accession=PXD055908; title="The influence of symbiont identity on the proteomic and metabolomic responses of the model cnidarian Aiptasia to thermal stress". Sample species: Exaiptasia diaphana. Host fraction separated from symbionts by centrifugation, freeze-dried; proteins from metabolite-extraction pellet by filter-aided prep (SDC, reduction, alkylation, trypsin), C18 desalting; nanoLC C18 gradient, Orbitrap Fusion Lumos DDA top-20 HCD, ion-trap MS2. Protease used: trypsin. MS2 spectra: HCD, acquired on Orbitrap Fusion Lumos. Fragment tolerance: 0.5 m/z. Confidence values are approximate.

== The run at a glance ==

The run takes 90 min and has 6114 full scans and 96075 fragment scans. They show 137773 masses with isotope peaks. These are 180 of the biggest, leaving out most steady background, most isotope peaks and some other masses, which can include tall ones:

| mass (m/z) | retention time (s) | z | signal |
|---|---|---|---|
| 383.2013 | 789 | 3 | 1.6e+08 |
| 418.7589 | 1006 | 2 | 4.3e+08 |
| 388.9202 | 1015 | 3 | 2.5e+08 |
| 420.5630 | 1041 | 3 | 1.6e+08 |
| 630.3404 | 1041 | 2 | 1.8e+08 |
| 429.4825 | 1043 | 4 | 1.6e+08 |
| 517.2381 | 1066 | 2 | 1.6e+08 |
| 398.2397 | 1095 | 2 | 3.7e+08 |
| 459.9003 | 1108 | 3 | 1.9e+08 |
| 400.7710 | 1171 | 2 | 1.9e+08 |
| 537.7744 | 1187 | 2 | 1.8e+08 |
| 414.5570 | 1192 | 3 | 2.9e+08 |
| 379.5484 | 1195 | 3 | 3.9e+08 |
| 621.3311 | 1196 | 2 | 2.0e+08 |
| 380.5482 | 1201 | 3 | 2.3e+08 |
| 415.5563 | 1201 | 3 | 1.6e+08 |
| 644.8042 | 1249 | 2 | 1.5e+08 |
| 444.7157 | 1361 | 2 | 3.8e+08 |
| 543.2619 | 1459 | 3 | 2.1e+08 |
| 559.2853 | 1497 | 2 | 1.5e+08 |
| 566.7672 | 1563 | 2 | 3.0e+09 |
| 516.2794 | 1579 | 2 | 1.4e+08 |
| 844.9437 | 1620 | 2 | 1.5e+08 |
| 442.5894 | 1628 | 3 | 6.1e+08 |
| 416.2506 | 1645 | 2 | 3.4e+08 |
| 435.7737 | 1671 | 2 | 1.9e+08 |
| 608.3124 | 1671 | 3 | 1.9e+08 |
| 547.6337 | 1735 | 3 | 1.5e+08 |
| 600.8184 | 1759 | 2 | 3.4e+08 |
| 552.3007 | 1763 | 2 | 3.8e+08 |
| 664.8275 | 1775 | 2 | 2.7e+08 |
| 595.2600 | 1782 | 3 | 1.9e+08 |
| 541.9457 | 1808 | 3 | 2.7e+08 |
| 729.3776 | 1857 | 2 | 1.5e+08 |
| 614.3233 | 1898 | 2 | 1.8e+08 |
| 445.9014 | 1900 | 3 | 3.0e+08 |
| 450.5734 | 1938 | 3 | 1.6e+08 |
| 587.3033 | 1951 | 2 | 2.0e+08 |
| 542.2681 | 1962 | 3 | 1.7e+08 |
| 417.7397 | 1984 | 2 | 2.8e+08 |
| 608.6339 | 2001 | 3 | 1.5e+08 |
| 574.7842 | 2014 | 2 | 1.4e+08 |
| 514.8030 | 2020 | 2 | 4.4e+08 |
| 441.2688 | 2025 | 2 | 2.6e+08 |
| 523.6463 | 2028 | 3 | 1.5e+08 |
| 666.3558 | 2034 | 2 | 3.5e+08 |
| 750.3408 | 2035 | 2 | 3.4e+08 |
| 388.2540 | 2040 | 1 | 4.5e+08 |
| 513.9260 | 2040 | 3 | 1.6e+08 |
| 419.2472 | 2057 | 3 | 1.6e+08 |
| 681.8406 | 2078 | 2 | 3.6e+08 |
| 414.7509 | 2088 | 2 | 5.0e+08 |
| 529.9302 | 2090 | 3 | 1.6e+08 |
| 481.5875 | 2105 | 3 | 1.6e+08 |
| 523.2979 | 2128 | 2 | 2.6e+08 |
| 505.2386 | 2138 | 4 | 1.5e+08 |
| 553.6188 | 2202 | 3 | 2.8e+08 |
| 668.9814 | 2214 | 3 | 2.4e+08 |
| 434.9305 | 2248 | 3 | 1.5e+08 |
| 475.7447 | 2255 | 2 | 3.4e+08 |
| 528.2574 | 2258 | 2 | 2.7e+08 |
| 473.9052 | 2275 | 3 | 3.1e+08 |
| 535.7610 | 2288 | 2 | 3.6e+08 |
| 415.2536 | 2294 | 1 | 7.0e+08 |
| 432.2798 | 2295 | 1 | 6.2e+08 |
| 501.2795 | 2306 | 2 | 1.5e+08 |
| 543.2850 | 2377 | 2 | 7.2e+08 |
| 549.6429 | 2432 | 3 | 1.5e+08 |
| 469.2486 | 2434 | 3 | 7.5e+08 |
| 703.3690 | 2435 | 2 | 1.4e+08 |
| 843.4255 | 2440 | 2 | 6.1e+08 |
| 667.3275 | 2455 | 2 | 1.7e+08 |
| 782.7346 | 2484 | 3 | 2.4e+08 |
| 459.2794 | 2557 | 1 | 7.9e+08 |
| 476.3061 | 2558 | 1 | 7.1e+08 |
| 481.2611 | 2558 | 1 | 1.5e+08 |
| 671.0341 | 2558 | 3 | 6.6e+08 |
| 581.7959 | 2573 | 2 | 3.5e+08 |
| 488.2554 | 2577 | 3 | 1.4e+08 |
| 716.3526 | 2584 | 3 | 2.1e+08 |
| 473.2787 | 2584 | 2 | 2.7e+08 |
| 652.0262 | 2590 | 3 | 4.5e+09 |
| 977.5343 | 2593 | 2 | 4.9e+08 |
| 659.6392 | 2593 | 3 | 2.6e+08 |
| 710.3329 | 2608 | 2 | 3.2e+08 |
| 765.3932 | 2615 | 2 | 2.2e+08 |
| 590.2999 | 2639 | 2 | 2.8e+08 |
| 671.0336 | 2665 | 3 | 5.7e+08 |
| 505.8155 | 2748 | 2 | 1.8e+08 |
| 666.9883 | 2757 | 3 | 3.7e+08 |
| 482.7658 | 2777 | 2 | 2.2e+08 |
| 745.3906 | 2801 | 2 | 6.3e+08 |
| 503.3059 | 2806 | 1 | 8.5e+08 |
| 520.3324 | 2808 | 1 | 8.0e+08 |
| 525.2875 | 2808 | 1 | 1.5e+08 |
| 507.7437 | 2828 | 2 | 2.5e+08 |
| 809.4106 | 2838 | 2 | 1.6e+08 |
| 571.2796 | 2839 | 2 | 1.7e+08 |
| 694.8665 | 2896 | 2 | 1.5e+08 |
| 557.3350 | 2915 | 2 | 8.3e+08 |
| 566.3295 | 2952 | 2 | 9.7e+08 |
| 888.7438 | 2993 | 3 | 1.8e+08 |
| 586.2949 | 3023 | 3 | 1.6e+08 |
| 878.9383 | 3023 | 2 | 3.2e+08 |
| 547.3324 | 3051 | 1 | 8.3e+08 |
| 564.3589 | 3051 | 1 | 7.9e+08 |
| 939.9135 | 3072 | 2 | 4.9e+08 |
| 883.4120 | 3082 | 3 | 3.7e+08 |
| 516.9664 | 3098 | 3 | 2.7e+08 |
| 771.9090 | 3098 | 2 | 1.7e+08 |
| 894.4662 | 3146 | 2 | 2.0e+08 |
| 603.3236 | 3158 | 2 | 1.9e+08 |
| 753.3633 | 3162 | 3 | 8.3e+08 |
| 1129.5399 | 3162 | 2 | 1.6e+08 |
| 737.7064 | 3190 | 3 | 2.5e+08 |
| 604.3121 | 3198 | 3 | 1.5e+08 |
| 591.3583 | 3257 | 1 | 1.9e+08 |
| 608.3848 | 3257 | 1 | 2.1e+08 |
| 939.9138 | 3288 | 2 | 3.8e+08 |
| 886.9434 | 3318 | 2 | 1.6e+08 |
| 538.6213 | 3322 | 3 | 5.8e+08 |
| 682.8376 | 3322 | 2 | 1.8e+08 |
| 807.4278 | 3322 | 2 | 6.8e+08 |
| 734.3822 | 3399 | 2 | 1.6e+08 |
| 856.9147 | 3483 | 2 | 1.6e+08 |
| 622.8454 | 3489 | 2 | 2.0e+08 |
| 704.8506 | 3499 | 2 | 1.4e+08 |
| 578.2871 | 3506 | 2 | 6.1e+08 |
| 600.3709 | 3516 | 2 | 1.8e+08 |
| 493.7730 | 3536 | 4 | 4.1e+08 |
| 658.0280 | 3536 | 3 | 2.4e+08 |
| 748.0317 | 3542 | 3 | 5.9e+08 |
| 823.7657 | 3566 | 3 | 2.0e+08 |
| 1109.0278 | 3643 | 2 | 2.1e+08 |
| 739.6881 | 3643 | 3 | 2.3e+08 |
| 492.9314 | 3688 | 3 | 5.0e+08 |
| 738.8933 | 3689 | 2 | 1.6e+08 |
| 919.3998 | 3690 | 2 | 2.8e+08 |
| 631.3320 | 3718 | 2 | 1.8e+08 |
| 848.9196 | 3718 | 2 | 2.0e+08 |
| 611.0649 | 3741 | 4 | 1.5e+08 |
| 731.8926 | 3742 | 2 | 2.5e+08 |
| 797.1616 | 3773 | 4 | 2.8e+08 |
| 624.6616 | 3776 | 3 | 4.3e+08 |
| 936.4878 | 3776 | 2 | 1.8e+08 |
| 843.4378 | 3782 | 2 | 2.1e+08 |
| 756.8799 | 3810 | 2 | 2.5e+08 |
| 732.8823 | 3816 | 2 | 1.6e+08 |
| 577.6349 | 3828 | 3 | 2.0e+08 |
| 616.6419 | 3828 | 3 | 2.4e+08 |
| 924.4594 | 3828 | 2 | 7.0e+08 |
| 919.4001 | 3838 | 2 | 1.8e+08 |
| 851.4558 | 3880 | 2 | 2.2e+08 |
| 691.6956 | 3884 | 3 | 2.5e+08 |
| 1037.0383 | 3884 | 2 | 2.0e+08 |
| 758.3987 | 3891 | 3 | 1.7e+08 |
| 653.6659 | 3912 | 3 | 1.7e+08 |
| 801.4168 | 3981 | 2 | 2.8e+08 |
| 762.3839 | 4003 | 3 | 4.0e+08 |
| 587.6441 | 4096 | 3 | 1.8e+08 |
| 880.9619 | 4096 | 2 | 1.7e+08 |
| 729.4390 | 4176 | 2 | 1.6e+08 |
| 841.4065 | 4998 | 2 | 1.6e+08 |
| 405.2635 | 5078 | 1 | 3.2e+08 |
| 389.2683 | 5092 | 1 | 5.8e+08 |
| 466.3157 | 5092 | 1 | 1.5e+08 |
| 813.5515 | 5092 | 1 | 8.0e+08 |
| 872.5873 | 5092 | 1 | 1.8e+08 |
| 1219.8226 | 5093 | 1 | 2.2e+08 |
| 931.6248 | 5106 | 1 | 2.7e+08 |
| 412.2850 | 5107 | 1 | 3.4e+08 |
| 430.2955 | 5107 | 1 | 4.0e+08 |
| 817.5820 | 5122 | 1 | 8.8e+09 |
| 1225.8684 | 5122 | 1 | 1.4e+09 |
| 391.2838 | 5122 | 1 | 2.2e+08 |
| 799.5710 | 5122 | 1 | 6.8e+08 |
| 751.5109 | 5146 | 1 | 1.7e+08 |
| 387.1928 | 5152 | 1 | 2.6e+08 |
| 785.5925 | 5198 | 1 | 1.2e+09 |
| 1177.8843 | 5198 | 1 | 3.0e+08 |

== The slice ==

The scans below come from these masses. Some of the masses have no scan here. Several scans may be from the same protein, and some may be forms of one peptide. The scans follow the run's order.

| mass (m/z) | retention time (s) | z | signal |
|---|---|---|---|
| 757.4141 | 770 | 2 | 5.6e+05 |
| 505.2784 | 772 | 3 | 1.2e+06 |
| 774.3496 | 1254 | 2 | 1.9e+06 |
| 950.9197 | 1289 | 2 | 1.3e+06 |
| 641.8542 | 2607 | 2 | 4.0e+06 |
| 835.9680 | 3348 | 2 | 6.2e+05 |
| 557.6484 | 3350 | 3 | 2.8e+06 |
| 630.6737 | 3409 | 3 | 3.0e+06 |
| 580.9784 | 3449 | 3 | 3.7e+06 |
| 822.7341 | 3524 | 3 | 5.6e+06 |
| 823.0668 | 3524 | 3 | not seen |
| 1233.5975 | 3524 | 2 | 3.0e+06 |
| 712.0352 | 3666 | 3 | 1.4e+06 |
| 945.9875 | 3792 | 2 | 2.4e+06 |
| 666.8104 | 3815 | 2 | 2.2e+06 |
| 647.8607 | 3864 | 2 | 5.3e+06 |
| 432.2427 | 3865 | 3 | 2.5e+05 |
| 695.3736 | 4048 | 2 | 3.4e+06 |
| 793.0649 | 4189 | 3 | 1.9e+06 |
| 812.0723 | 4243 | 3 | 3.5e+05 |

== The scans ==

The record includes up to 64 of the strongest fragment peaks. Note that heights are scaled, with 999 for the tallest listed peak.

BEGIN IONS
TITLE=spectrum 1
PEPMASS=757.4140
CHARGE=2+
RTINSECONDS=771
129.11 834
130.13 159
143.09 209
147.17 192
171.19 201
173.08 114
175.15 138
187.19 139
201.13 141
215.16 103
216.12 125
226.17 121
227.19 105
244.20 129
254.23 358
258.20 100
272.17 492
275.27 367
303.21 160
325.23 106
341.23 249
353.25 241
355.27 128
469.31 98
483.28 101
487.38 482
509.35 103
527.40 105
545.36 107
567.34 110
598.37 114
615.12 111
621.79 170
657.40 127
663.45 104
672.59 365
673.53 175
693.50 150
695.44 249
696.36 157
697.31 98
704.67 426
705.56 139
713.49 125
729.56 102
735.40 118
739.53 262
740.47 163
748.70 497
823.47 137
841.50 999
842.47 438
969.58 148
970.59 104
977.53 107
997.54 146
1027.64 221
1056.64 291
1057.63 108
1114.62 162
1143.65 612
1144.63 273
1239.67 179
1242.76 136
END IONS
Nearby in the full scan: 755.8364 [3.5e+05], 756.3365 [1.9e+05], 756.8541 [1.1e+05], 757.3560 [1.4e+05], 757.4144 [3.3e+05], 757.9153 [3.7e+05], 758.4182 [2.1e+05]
Best match: GLTVSSKPAGEPDKK (confidence 0.99)
Source protein: Laminin subunit alpha-1 (A0A913YU16)
Assigned peaks:
129.11,y1-H2O
143.09,a2
147.17,y1
171.19,b2
244.20,a3
254.23,b3-H2O
258.20,y2-NH3
272.17,b3
275.27,y2
353.25,b4-H2O
469.31,y4-H2O
487.38,y4
527.40,b6-H2O
545.36,b6
598.37,y5-H2O
672.59,y13 2+
748.70,prec-H2O 2+
823.47,y8-H2O or b9-H2O
841.50,y8
842.47,y8 13C
969.58,y9
970.59,y9 13C
1027.64,b11
1056.64,y10
1057.63,y10 13C
1143.65,y11
1144.63,y11 13C
1239.67,b13
1242.76,y12

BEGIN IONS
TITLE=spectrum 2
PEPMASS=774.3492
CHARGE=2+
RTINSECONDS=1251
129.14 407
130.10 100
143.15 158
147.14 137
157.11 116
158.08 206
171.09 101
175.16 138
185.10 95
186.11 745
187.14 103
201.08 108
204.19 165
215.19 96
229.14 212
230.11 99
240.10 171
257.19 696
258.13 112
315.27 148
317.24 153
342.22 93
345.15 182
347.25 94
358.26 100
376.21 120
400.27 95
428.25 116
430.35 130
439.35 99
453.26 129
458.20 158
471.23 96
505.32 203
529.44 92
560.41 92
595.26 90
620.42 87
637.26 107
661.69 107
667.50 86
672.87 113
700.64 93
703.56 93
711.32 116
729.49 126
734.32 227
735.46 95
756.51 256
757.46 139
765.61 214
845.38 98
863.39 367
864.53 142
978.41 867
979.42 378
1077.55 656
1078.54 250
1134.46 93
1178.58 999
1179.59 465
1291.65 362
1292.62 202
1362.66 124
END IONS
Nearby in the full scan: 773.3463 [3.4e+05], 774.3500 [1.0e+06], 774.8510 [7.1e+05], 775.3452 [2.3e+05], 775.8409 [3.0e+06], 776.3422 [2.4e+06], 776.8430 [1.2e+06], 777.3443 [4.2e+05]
Best match: NAALTVDENDENSR (confidence 0.99)
Source protein: Laminin subunit alpha-1 (A0A913YU16)
Assigned peaks:
157.11,y1-H2O
158.08,a2 or y1-NH3
175.16,y1
186.11,b2
229.14,a3
240.10,b3-NH3
257.19,b3
342.22,a4
358.26,y3-H2O
376.21,y3
453.26,b5-H2O
471.23,b5
505.32,y4
620.42,y5
734.32,y6
735.46,y6 13C
765.61,prec-H2O 2+
845.38,y7-H2O
863.39,y7
864.53,y7 13C
978.41,y8
979.42,y8 13C
1077.55,y9
1078.54,y9 13C
1178.58,y10
1179.59,y10 13C
1291.65,y11
1292.62,y11 13C
1362.66,y12

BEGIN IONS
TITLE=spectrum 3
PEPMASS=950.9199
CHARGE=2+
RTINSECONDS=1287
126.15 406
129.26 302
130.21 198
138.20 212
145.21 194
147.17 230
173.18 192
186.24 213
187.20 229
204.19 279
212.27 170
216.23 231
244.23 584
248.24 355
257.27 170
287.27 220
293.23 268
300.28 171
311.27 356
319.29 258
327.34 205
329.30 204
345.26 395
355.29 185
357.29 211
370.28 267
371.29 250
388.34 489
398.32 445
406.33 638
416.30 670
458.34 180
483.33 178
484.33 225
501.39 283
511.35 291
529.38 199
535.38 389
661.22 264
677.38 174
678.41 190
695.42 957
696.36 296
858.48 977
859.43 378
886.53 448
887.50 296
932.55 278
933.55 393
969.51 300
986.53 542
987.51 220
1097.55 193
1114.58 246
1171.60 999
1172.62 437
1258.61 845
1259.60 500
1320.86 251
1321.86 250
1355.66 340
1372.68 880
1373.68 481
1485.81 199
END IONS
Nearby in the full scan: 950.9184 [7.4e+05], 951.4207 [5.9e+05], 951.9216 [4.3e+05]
Best match: ATGGEINSGQQYC[Carbamidomethyl]ESATK (confidence 0.99)
Source protein: Uncharacterized protein (A0A913XAP5)
Assigned peaks:
129.26,y1-H2O
145.21,a2
147.17,y1
173.18,b2
212.27,b3-H2O
248.24,y2
287.27,b4
319.29,y3
388.34,y4-H2O or a5
398.32,b5-H2O
406.33,y4
416.30,b5
501.39,a6
511.35,b6-H2O
529.38,b6
535.38,y5
677.38,y6-H2O
678.41,y6-NH3
695.42,y6
696.36,y6 13C
858.48,y7
859.43,y7 13C
969.51,y8-NH3
986.53,y8
987.51,y8 13C
1097.55,y9-NH3
1114.58,y9
1171.60,y10
1172.62,y10 13C
1258.61,y11
1259.60,y11 13C
1355.66,y12-NH3
1372.68,y12
1373.68,y12 13C
1485.81,y13

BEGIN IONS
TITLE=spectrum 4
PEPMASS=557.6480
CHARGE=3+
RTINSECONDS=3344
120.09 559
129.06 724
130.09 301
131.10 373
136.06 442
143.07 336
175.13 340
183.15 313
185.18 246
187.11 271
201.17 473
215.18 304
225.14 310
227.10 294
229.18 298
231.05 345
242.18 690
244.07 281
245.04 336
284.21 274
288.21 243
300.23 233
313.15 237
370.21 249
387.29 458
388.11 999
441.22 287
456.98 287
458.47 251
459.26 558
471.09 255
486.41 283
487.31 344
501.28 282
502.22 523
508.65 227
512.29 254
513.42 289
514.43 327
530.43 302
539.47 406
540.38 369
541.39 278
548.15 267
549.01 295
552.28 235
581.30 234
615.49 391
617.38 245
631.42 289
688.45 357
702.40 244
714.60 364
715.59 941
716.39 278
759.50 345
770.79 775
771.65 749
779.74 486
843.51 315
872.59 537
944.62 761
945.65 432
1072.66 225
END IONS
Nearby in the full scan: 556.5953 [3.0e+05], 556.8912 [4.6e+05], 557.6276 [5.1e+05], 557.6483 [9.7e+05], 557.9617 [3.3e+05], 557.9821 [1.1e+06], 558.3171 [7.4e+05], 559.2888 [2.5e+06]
Best match: IQDELKTEVLDVIR (confidence 0.99)
Source protein: Laminin subunit alpha-1 (A0A913YU16)
Assigned peaks:
175.13,y1
242.18,b2
288.21,y2
300.23,b5 2+
370.21,y3-NH3
387.29,y3
486.41,b4
502.22,y4
581.30,b5-H2O
615.49,y5
714.60,y6
715.59,y12 2+
779.74,y13 2+
843.51,y7
944.62,y8
945.65,y8 13C
1072.66,y9

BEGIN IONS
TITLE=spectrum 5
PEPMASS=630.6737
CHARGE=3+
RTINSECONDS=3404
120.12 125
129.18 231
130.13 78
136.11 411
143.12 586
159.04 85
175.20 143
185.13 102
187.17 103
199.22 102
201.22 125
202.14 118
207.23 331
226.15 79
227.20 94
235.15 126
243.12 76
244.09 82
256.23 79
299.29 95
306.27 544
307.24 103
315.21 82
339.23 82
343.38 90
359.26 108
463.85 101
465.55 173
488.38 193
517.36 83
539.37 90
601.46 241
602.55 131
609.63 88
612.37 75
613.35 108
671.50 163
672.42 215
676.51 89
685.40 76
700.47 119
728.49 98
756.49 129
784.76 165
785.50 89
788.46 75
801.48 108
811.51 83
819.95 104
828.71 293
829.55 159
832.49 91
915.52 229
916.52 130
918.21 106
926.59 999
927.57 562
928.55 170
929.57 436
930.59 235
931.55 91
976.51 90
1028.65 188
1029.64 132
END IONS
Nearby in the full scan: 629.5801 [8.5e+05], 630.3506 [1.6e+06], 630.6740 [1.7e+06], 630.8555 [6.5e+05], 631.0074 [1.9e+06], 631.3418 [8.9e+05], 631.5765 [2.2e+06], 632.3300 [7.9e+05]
Best match: AYSNIANKLNEALEIAR (confidence 0.99)
Source protein: Laminin subunit alpha-1 (A0A913YU16)
Assigned peaks:
136.11,Y immonium
175.20,y1
207.23,a2
235.15,b2
359.26,y3
488.38,y4
601.46,y5
671.50,y12 2+
672.42,y6
801.48,y7
828.71,y15 2+
915.52,y8
916.52,y8 13C
1028.65,y9
1029.64,y9 13C

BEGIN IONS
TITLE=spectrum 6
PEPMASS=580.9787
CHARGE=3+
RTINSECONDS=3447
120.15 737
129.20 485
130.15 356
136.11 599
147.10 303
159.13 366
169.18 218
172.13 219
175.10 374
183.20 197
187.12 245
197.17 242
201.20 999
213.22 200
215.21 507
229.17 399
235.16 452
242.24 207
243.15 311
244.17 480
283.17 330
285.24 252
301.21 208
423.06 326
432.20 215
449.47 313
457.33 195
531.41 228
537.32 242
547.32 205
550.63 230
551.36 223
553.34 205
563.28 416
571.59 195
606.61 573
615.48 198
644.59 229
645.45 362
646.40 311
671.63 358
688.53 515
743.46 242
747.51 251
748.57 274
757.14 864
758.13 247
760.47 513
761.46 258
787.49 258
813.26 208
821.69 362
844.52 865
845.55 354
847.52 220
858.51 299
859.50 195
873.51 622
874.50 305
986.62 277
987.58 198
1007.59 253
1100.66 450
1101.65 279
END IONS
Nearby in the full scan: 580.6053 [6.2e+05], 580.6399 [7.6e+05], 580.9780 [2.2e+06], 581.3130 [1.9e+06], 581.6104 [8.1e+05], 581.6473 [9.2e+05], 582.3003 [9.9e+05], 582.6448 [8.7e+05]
Best match: VEGNLQNLLDNLKDR (confidence 0.99)
Source protein: Laminin subunit alpha-1 (A0A913YU16)
Assigned peaks:
175.10,y1
201.20,a2
229.17,b2
531.41,y4
645.45,y5
671.63,y11 2+
743.46,y6-NH3
757.14,y13 2+
760.47,y6
761.46,y6 13C
821.69,y14 2+
873.51,y7
874.50,y7 13C
986.62,y8
987.58,y8 13C
1100.66,y9
1101.65,y9 13C

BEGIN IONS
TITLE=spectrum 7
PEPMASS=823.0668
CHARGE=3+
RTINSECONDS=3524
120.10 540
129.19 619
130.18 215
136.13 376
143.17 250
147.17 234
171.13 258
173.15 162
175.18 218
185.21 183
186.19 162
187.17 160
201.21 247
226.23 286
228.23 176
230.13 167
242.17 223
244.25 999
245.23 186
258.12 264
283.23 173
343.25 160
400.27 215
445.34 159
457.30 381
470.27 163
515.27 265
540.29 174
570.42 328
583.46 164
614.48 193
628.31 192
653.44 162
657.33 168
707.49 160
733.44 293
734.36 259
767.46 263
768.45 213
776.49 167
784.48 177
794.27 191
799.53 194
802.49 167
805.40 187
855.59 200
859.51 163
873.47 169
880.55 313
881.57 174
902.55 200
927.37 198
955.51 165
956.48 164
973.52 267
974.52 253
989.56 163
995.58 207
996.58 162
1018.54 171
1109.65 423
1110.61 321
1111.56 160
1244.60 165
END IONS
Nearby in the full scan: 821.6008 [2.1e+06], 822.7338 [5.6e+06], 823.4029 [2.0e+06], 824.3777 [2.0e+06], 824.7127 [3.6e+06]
Best match: VASGTGGGSQGNVDGLNDFYLGGVPK selected as M+1 (confidence 0.98)
Source protein: Laminin subunit alpha-1 (A0A913YU16)
Assigned peaks:
120.10,F immonium
129.19,y1-H2O
136.13,Y immonium
143.17,a2
147.17,y1
171.13,b2
226.23,y2-H2O
230.13,a3
244.25,y2
258.12,b3
343.25,y3
400.27,y4
457.30,y5
570.42,y6
733.44,y7
802.49,b10
859.51,b11
880.55,y8
881.57,y8 13C
955.51,b12-H2O
973.52,b12
995.58,y9
996.58,y9 13C
1109.65,y10
1110.61,y10 13C
1244.60,b15

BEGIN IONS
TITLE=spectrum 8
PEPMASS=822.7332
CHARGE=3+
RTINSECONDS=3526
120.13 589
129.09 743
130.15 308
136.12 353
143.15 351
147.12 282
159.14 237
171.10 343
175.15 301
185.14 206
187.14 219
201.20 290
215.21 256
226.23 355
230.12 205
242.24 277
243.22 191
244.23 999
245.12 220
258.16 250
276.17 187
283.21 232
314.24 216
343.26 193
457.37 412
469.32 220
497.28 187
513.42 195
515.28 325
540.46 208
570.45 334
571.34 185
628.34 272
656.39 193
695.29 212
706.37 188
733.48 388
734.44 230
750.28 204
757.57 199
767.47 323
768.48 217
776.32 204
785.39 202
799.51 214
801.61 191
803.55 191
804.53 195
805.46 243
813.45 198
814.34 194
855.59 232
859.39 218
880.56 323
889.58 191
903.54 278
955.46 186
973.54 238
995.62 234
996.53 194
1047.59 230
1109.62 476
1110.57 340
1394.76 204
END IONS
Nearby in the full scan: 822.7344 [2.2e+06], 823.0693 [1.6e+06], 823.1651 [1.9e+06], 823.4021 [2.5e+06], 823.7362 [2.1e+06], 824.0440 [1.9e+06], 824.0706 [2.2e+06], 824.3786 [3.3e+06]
Best match: VASGTGGGSQGNVDGLNDFYLGGVPK (confidence 0.99)
Source protein: Laminin subunit alpha-1 (A0A913YU16)
Assigned peaks:
120.13,F immonium
129.09,y1-H2O
136.12,Y immonium
143.15,a2
147.12,y1
171.10,b2
226.23,y2-H2O
230.12,a3
244.23,y2
258.16,b3
343.26,y3
457.37,y5
570.45,y6
656.39,b9-H2O
733.48,y7
734.44,y7 13C
804.53,y15 2+
859.39,b11
880.56,y8
955.46,b12-H2O
973.54,b12
995.62,y9
1109.62,y10
1110.57,y10 13C
1394.76,y13

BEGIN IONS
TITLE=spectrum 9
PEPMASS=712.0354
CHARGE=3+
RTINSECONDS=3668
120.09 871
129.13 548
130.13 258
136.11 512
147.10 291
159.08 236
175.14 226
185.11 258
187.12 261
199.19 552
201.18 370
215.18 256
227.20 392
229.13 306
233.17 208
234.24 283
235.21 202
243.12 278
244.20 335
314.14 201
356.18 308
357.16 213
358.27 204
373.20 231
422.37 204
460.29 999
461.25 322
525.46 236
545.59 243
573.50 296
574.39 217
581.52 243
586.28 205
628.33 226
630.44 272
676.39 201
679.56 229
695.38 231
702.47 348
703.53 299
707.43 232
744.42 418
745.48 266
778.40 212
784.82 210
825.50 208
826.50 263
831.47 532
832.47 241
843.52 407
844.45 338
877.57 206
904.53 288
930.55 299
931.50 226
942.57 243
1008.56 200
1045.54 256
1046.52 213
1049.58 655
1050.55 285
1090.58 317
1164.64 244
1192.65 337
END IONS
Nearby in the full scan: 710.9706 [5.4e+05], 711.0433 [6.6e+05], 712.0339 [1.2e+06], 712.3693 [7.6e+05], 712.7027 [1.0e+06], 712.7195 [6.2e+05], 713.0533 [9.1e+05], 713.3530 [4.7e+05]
Best match: DKISSVNVVFDVEELPESK (confidence 0.99)
Source protein: Laminin subunit alpha-1 (A0A913YU16)
Assigned peaks:
120.09,F immonium
129.13,y1-H2O
147.10,y1
227.20,b2-NH3
234.24,y2
244.20,b2
422.37,b8 2+
460.29,y4
461.25,y4 13C
545.59,b10 2+
573.50,y5
630.44,b6
702.47,y6
744.42,b7
825.50,b8-H2O
826.50,b8-NH3
831.47,y7
832.47,y7 13C
843.52,b8
877.57,b16-H2O 2+
930.55,y8
931.50,y8 13C
942.57,b9
1045.54,y9
1046.52,y9 13C
1192.65,y10

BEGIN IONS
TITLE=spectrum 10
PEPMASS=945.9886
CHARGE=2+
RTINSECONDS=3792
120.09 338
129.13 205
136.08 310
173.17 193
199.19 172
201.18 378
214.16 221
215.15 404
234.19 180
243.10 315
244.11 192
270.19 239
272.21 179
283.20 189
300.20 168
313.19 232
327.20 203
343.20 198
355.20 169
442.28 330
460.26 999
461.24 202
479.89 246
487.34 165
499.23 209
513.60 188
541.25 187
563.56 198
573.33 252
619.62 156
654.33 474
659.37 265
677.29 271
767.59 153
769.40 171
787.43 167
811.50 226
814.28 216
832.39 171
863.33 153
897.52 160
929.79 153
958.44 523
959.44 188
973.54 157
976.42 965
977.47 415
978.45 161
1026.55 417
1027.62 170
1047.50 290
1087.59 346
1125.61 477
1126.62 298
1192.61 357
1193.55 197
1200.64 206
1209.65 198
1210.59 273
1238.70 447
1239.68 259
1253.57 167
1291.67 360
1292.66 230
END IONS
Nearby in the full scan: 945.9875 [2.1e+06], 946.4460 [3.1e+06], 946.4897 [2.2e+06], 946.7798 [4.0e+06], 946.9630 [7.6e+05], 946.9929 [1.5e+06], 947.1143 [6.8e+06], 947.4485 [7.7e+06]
Relative to scan 9, this peptide measures about 243.12 Da lighter. The peaks in common include scan 9's y2, y4, y5 and y10.
Best match: ISSVNVVFDVEELPESK (confidence 0.90)
Source protein: Laminin subunit alpha-1 (A0A913YU16)
Assigned peaks:
120.09,F immonium
129.13,y1-H2O
173.17,a2
201.18,b2
234.19,y2
270.19,b3-H2O
442.28,y4-H2O
460.26,y4
461.24,y4 13C
573.33,y5
1192.61,y10
1193.55,y10 13C
1291.67,y11
1292.66,y11 13C

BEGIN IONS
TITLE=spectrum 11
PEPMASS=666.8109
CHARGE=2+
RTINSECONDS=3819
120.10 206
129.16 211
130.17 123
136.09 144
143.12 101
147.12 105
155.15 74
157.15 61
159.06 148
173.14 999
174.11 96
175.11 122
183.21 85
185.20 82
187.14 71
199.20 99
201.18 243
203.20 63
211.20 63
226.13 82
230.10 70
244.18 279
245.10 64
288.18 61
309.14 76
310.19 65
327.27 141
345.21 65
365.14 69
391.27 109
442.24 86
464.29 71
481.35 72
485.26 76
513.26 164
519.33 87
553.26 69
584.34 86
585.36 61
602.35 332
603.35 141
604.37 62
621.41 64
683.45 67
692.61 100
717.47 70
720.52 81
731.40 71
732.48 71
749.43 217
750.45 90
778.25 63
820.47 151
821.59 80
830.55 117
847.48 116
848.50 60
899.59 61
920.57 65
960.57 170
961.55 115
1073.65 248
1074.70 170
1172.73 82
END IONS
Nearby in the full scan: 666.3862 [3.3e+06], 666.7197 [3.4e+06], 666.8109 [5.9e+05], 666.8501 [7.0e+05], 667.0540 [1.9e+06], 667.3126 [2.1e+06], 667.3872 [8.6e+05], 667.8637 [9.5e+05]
Best match: [Gln->pyro-Glu]-QSQWAFPGC[Carbamidomethyl]IR (confidence 0.99)
Source protein: Laminin subunit alpha-1 (A0A913YU16)
Assigned peaks:
120.10,F immonium
157.15,y1-H2O
159.06,W immonium
175.11,y1
199.20,b2
288.18,y2
309.14,b3-H2O
327.27,b3
485.26,a4
513.26,b4
584.34,b5
602.35,y5
603.35,y5 13C
731.40,b6
732.48,y6-NH3
749.43,y6
750.45,y6 13C
820.47,y7
821.59,y7 13C

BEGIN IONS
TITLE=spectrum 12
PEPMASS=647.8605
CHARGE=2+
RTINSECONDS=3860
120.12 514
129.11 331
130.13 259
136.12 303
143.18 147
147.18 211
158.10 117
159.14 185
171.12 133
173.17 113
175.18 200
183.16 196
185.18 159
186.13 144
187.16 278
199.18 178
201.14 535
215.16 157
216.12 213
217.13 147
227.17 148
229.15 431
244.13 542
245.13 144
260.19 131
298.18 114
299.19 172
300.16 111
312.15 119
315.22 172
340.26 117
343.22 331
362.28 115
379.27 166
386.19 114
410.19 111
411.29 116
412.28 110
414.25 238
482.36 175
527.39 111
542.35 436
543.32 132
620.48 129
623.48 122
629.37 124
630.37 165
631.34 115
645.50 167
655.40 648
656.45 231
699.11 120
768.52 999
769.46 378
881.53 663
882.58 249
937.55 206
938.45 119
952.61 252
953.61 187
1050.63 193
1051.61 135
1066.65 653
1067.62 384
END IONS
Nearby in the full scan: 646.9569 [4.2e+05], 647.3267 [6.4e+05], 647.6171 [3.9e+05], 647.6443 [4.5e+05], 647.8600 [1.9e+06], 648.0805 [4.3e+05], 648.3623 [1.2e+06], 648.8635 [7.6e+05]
Best match: VENALLLYFGR (confidence 0.99)
Source protein: Laminin subunit alpha-1 (A0A913YU16)
Assigned peaks:
120.12,F immonium
136.12,Y immonium
158.10,y1-NH3
175.18,y1
201.14,a2
215.16,y2-NH3
229.15,b2
315.22,a3
343.22,b3
379.27,y3
386.19,a4
414.25,b4
527.39,b5
542.35,y4
543.32,y4 13C
623.48,b6-NH3
655.40,y5
656.45,y5 13C
768.52,y6
769.46,y6 13C
881.53,y7
882.58,y7 13C
952.61,y8
953.61,y8 13C
1066.65,y9
1067.62,y9 13C

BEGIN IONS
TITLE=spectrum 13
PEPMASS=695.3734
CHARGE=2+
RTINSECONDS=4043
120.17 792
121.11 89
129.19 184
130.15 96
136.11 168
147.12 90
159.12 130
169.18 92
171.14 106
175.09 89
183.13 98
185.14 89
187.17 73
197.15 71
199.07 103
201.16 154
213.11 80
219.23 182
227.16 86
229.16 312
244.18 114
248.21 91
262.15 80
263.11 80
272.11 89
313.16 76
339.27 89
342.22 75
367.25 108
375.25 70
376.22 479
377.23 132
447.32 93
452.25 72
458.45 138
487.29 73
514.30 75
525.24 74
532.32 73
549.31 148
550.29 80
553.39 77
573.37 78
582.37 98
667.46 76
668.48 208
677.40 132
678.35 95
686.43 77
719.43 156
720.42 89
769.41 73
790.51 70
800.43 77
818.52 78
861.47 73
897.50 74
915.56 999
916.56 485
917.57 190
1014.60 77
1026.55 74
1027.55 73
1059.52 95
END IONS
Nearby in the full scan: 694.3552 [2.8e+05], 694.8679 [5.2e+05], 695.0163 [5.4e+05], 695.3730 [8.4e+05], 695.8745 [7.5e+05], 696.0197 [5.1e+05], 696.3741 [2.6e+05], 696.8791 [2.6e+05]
Best match: IDFVPVGLWDTK (confidence 0.99)
Source protein: Laminin subunit alpha-1 (A0A913YU16)
Assigned peaks:
120.17,F immonium
129.19,y1-H2O
147.12,y1
159.12,W immonium
201.16,a2
229.16,b2
248.21,y2
376.22,b3
377.23,b3 13C
447.32,a4
458.45,y8 2+
532.32,y4-NH3
549.31,y4
686.43,prec-H2O 2+
719.43,y6
720.42,y6 13C
800.43,y7-H2O
818.52,y7
897.50,y8-H2O
915.56,y8
916.56,y8 13C
1014.60,y9
1027.55,b9

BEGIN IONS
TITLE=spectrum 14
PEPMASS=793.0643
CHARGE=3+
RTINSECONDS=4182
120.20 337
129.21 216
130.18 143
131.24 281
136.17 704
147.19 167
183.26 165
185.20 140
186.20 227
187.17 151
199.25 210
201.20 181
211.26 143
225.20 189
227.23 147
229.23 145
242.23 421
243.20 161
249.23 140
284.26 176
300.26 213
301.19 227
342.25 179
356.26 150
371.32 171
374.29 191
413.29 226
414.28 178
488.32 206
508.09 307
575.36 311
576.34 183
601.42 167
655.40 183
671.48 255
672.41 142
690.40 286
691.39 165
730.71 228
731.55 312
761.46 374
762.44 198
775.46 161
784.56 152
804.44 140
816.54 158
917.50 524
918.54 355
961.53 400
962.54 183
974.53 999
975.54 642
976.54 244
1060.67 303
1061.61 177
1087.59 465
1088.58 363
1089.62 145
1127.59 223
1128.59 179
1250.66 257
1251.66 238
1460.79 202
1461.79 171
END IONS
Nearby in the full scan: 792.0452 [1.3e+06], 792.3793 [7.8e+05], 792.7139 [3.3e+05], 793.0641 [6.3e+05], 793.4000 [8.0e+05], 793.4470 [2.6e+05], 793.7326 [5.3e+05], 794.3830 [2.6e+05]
Best match: LQNADIFDPLYLGGVADGFSHK (confidence 0.99)
Source protein: Laminin subunit alpha-1 (A0A913YU16)
Assigned peaks:
120.20,F immonium
129.21,y1-H2O
136.17,Y immonium
147.19,y1
186.20,y3 2+
225.20,b2-NH3
242.23,b2
284.26,y2
356.26,b3
371.32,y3
575.36,y5
655.40,b6
690.40,y6
691.39,y6 13C
761.46,y7
762.44,y7 13C
917.50,y9 or b8
974.53,y10
975.54,y10 13C
1087.59,y11
1088.58,y11 13C
1127.59,b10
1128.59,b10 13C
1250.66,y12
1251.66,y12 13C
1460.79,y14 or b13

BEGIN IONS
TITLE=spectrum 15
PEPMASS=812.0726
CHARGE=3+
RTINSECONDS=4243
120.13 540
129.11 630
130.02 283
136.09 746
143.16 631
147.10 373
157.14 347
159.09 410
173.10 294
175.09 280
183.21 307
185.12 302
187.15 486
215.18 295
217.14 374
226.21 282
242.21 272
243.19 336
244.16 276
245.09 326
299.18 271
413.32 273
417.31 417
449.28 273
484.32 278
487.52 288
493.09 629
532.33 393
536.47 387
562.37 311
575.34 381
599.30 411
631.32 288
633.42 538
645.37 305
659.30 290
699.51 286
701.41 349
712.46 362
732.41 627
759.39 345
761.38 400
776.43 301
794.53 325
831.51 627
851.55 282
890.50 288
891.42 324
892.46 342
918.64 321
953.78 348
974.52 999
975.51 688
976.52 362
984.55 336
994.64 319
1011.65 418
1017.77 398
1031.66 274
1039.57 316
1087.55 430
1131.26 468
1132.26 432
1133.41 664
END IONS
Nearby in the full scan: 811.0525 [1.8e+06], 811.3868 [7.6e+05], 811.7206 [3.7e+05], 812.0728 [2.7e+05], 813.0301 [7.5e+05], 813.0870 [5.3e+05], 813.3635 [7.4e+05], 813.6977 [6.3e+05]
Relative to scan 14, this peptide measures about 57.02 Da heavier. Shared peaks include that scan's y1, y5, y7 and y11. Moved by the same mass: scan 14's b2 to 299.18, b3 to 413.32, b6 to 712.46.
Best match: [Carbamidomethyl]-LQNADIFDPLYLGGVADGFSHK (confidence 0.90)
Source protein: Laminin subunit alpha-1 (A0A913YU16)
Assigned peaks:
120.13,F immonium
129.11,y1-H2O
136.09,Y immonium
143.16,a1
147.10,y1
299.18,b2
413.32,b3
484.32,b4
575.34,y5
599.30,b5
712.46,b6
759.39,b13 2+
761.38,y7
918.64,y17 2+
974.52,y10 or b8
1011.65,y19 2+
1087.55,y11

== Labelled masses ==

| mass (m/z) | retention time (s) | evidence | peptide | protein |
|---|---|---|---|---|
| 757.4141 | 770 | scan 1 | GLTVSSKPAGEPDKK | Laminin subunit alpha-1 (A0A913YU16) |
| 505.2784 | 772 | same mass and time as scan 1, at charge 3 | GLTVSSKPAGEPDKK | Laminin subunit alpha-1 (A0A913YU16) |
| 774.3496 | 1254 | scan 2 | NAALTVDENDENSR | Laminin subunit alpha-1 (A0A913YU16) |
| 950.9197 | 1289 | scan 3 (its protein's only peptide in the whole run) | ATGGEINSGQQYC[Carbamidomethyl]ESATK | Uncharacterized protein (A0A913XAP5) (rests on one peptide) |
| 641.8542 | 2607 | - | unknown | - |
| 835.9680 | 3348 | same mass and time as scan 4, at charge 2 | IQDELKTEVLDVIR | Laminin subunit alpha-1 (A0A913YU16) |
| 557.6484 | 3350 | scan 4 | IQDELKTEVLDVIR | Laminin subunit alpha-1 (A0A913YU16) |
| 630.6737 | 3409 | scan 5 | AYSNIANKLNEALEIAR | Laminin subunit alpha-1 (A0A913YU16) |
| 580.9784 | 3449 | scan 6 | VEGNLQNLLDNLKDR | Laminin subunit alpha-1 (A0A913YU16) |
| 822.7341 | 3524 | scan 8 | VASGTGGGSQGNVDGLNDFYLGGVPK | Laminin subunit alpha-1 (A0A913YU16) |
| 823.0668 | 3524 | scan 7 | VASGTGGGSQGNVDGLNDFYLGGVPK selected as M+1 | Laminin subunit alpha-1 (A0A913YU16) |
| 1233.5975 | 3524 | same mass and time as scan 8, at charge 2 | VASGTGGGSQGNVDGLNDFYLGGVPK | Laminin subunit alpha-1 (A0A913YU16) |
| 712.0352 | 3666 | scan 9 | DKISSVNVVFDVEELPESK | Laminin subunit alpha-1 (A0A913YU16) |
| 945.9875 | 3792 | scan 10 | ISSVNVVFDVEELPESK | Laminin subunit alpha-1 (A0A913YU16) |
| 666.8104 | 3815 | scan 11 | [Gln->pyro-Glu]-QSQWAFPGC[Carbamidomethyl]IR | Laminin subunit alpha-1 (A0A913YU16) |
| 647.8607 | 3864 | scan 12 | VENALLLYFGR | Laminin subunit alpha-1 (A0A913YU16) |
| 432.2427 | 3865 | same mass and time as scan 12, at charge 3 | VENALLLYFGR | Laminin subunit alpha-1 (A0A913YU16) |
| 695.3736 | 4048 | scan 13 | IDFVPVGLWDTK | Laminin subunit alpha-1 (A0A913YU16) |
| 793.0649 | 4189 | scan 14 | LQNADIFDPLYLGGVADGFSHK | Laminin subunit alpha-1 (A0A913YU16) |
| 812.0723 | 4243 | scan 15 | [Carbamidomethyl]-LQNADIFDPLYLGGVADGFSHK | Laminin subunit alpha-1 (A0A913YU16) |

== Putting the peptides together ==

- Scans 1, 2, 4, 5, 6, 7, 8, 9, 10, 11, 12, 13, 14 and 15: 12 peptides of Laminin subunit alpha-1 (A0A913YU16). These scans cover residues 2659-2675, 2716-2730, 2841-2854, 2907-2917, 3069-3080, 3455-3473, 3710-3735, 3746-3771, 3879-3892 and 3898-3919 of its 3967 residues.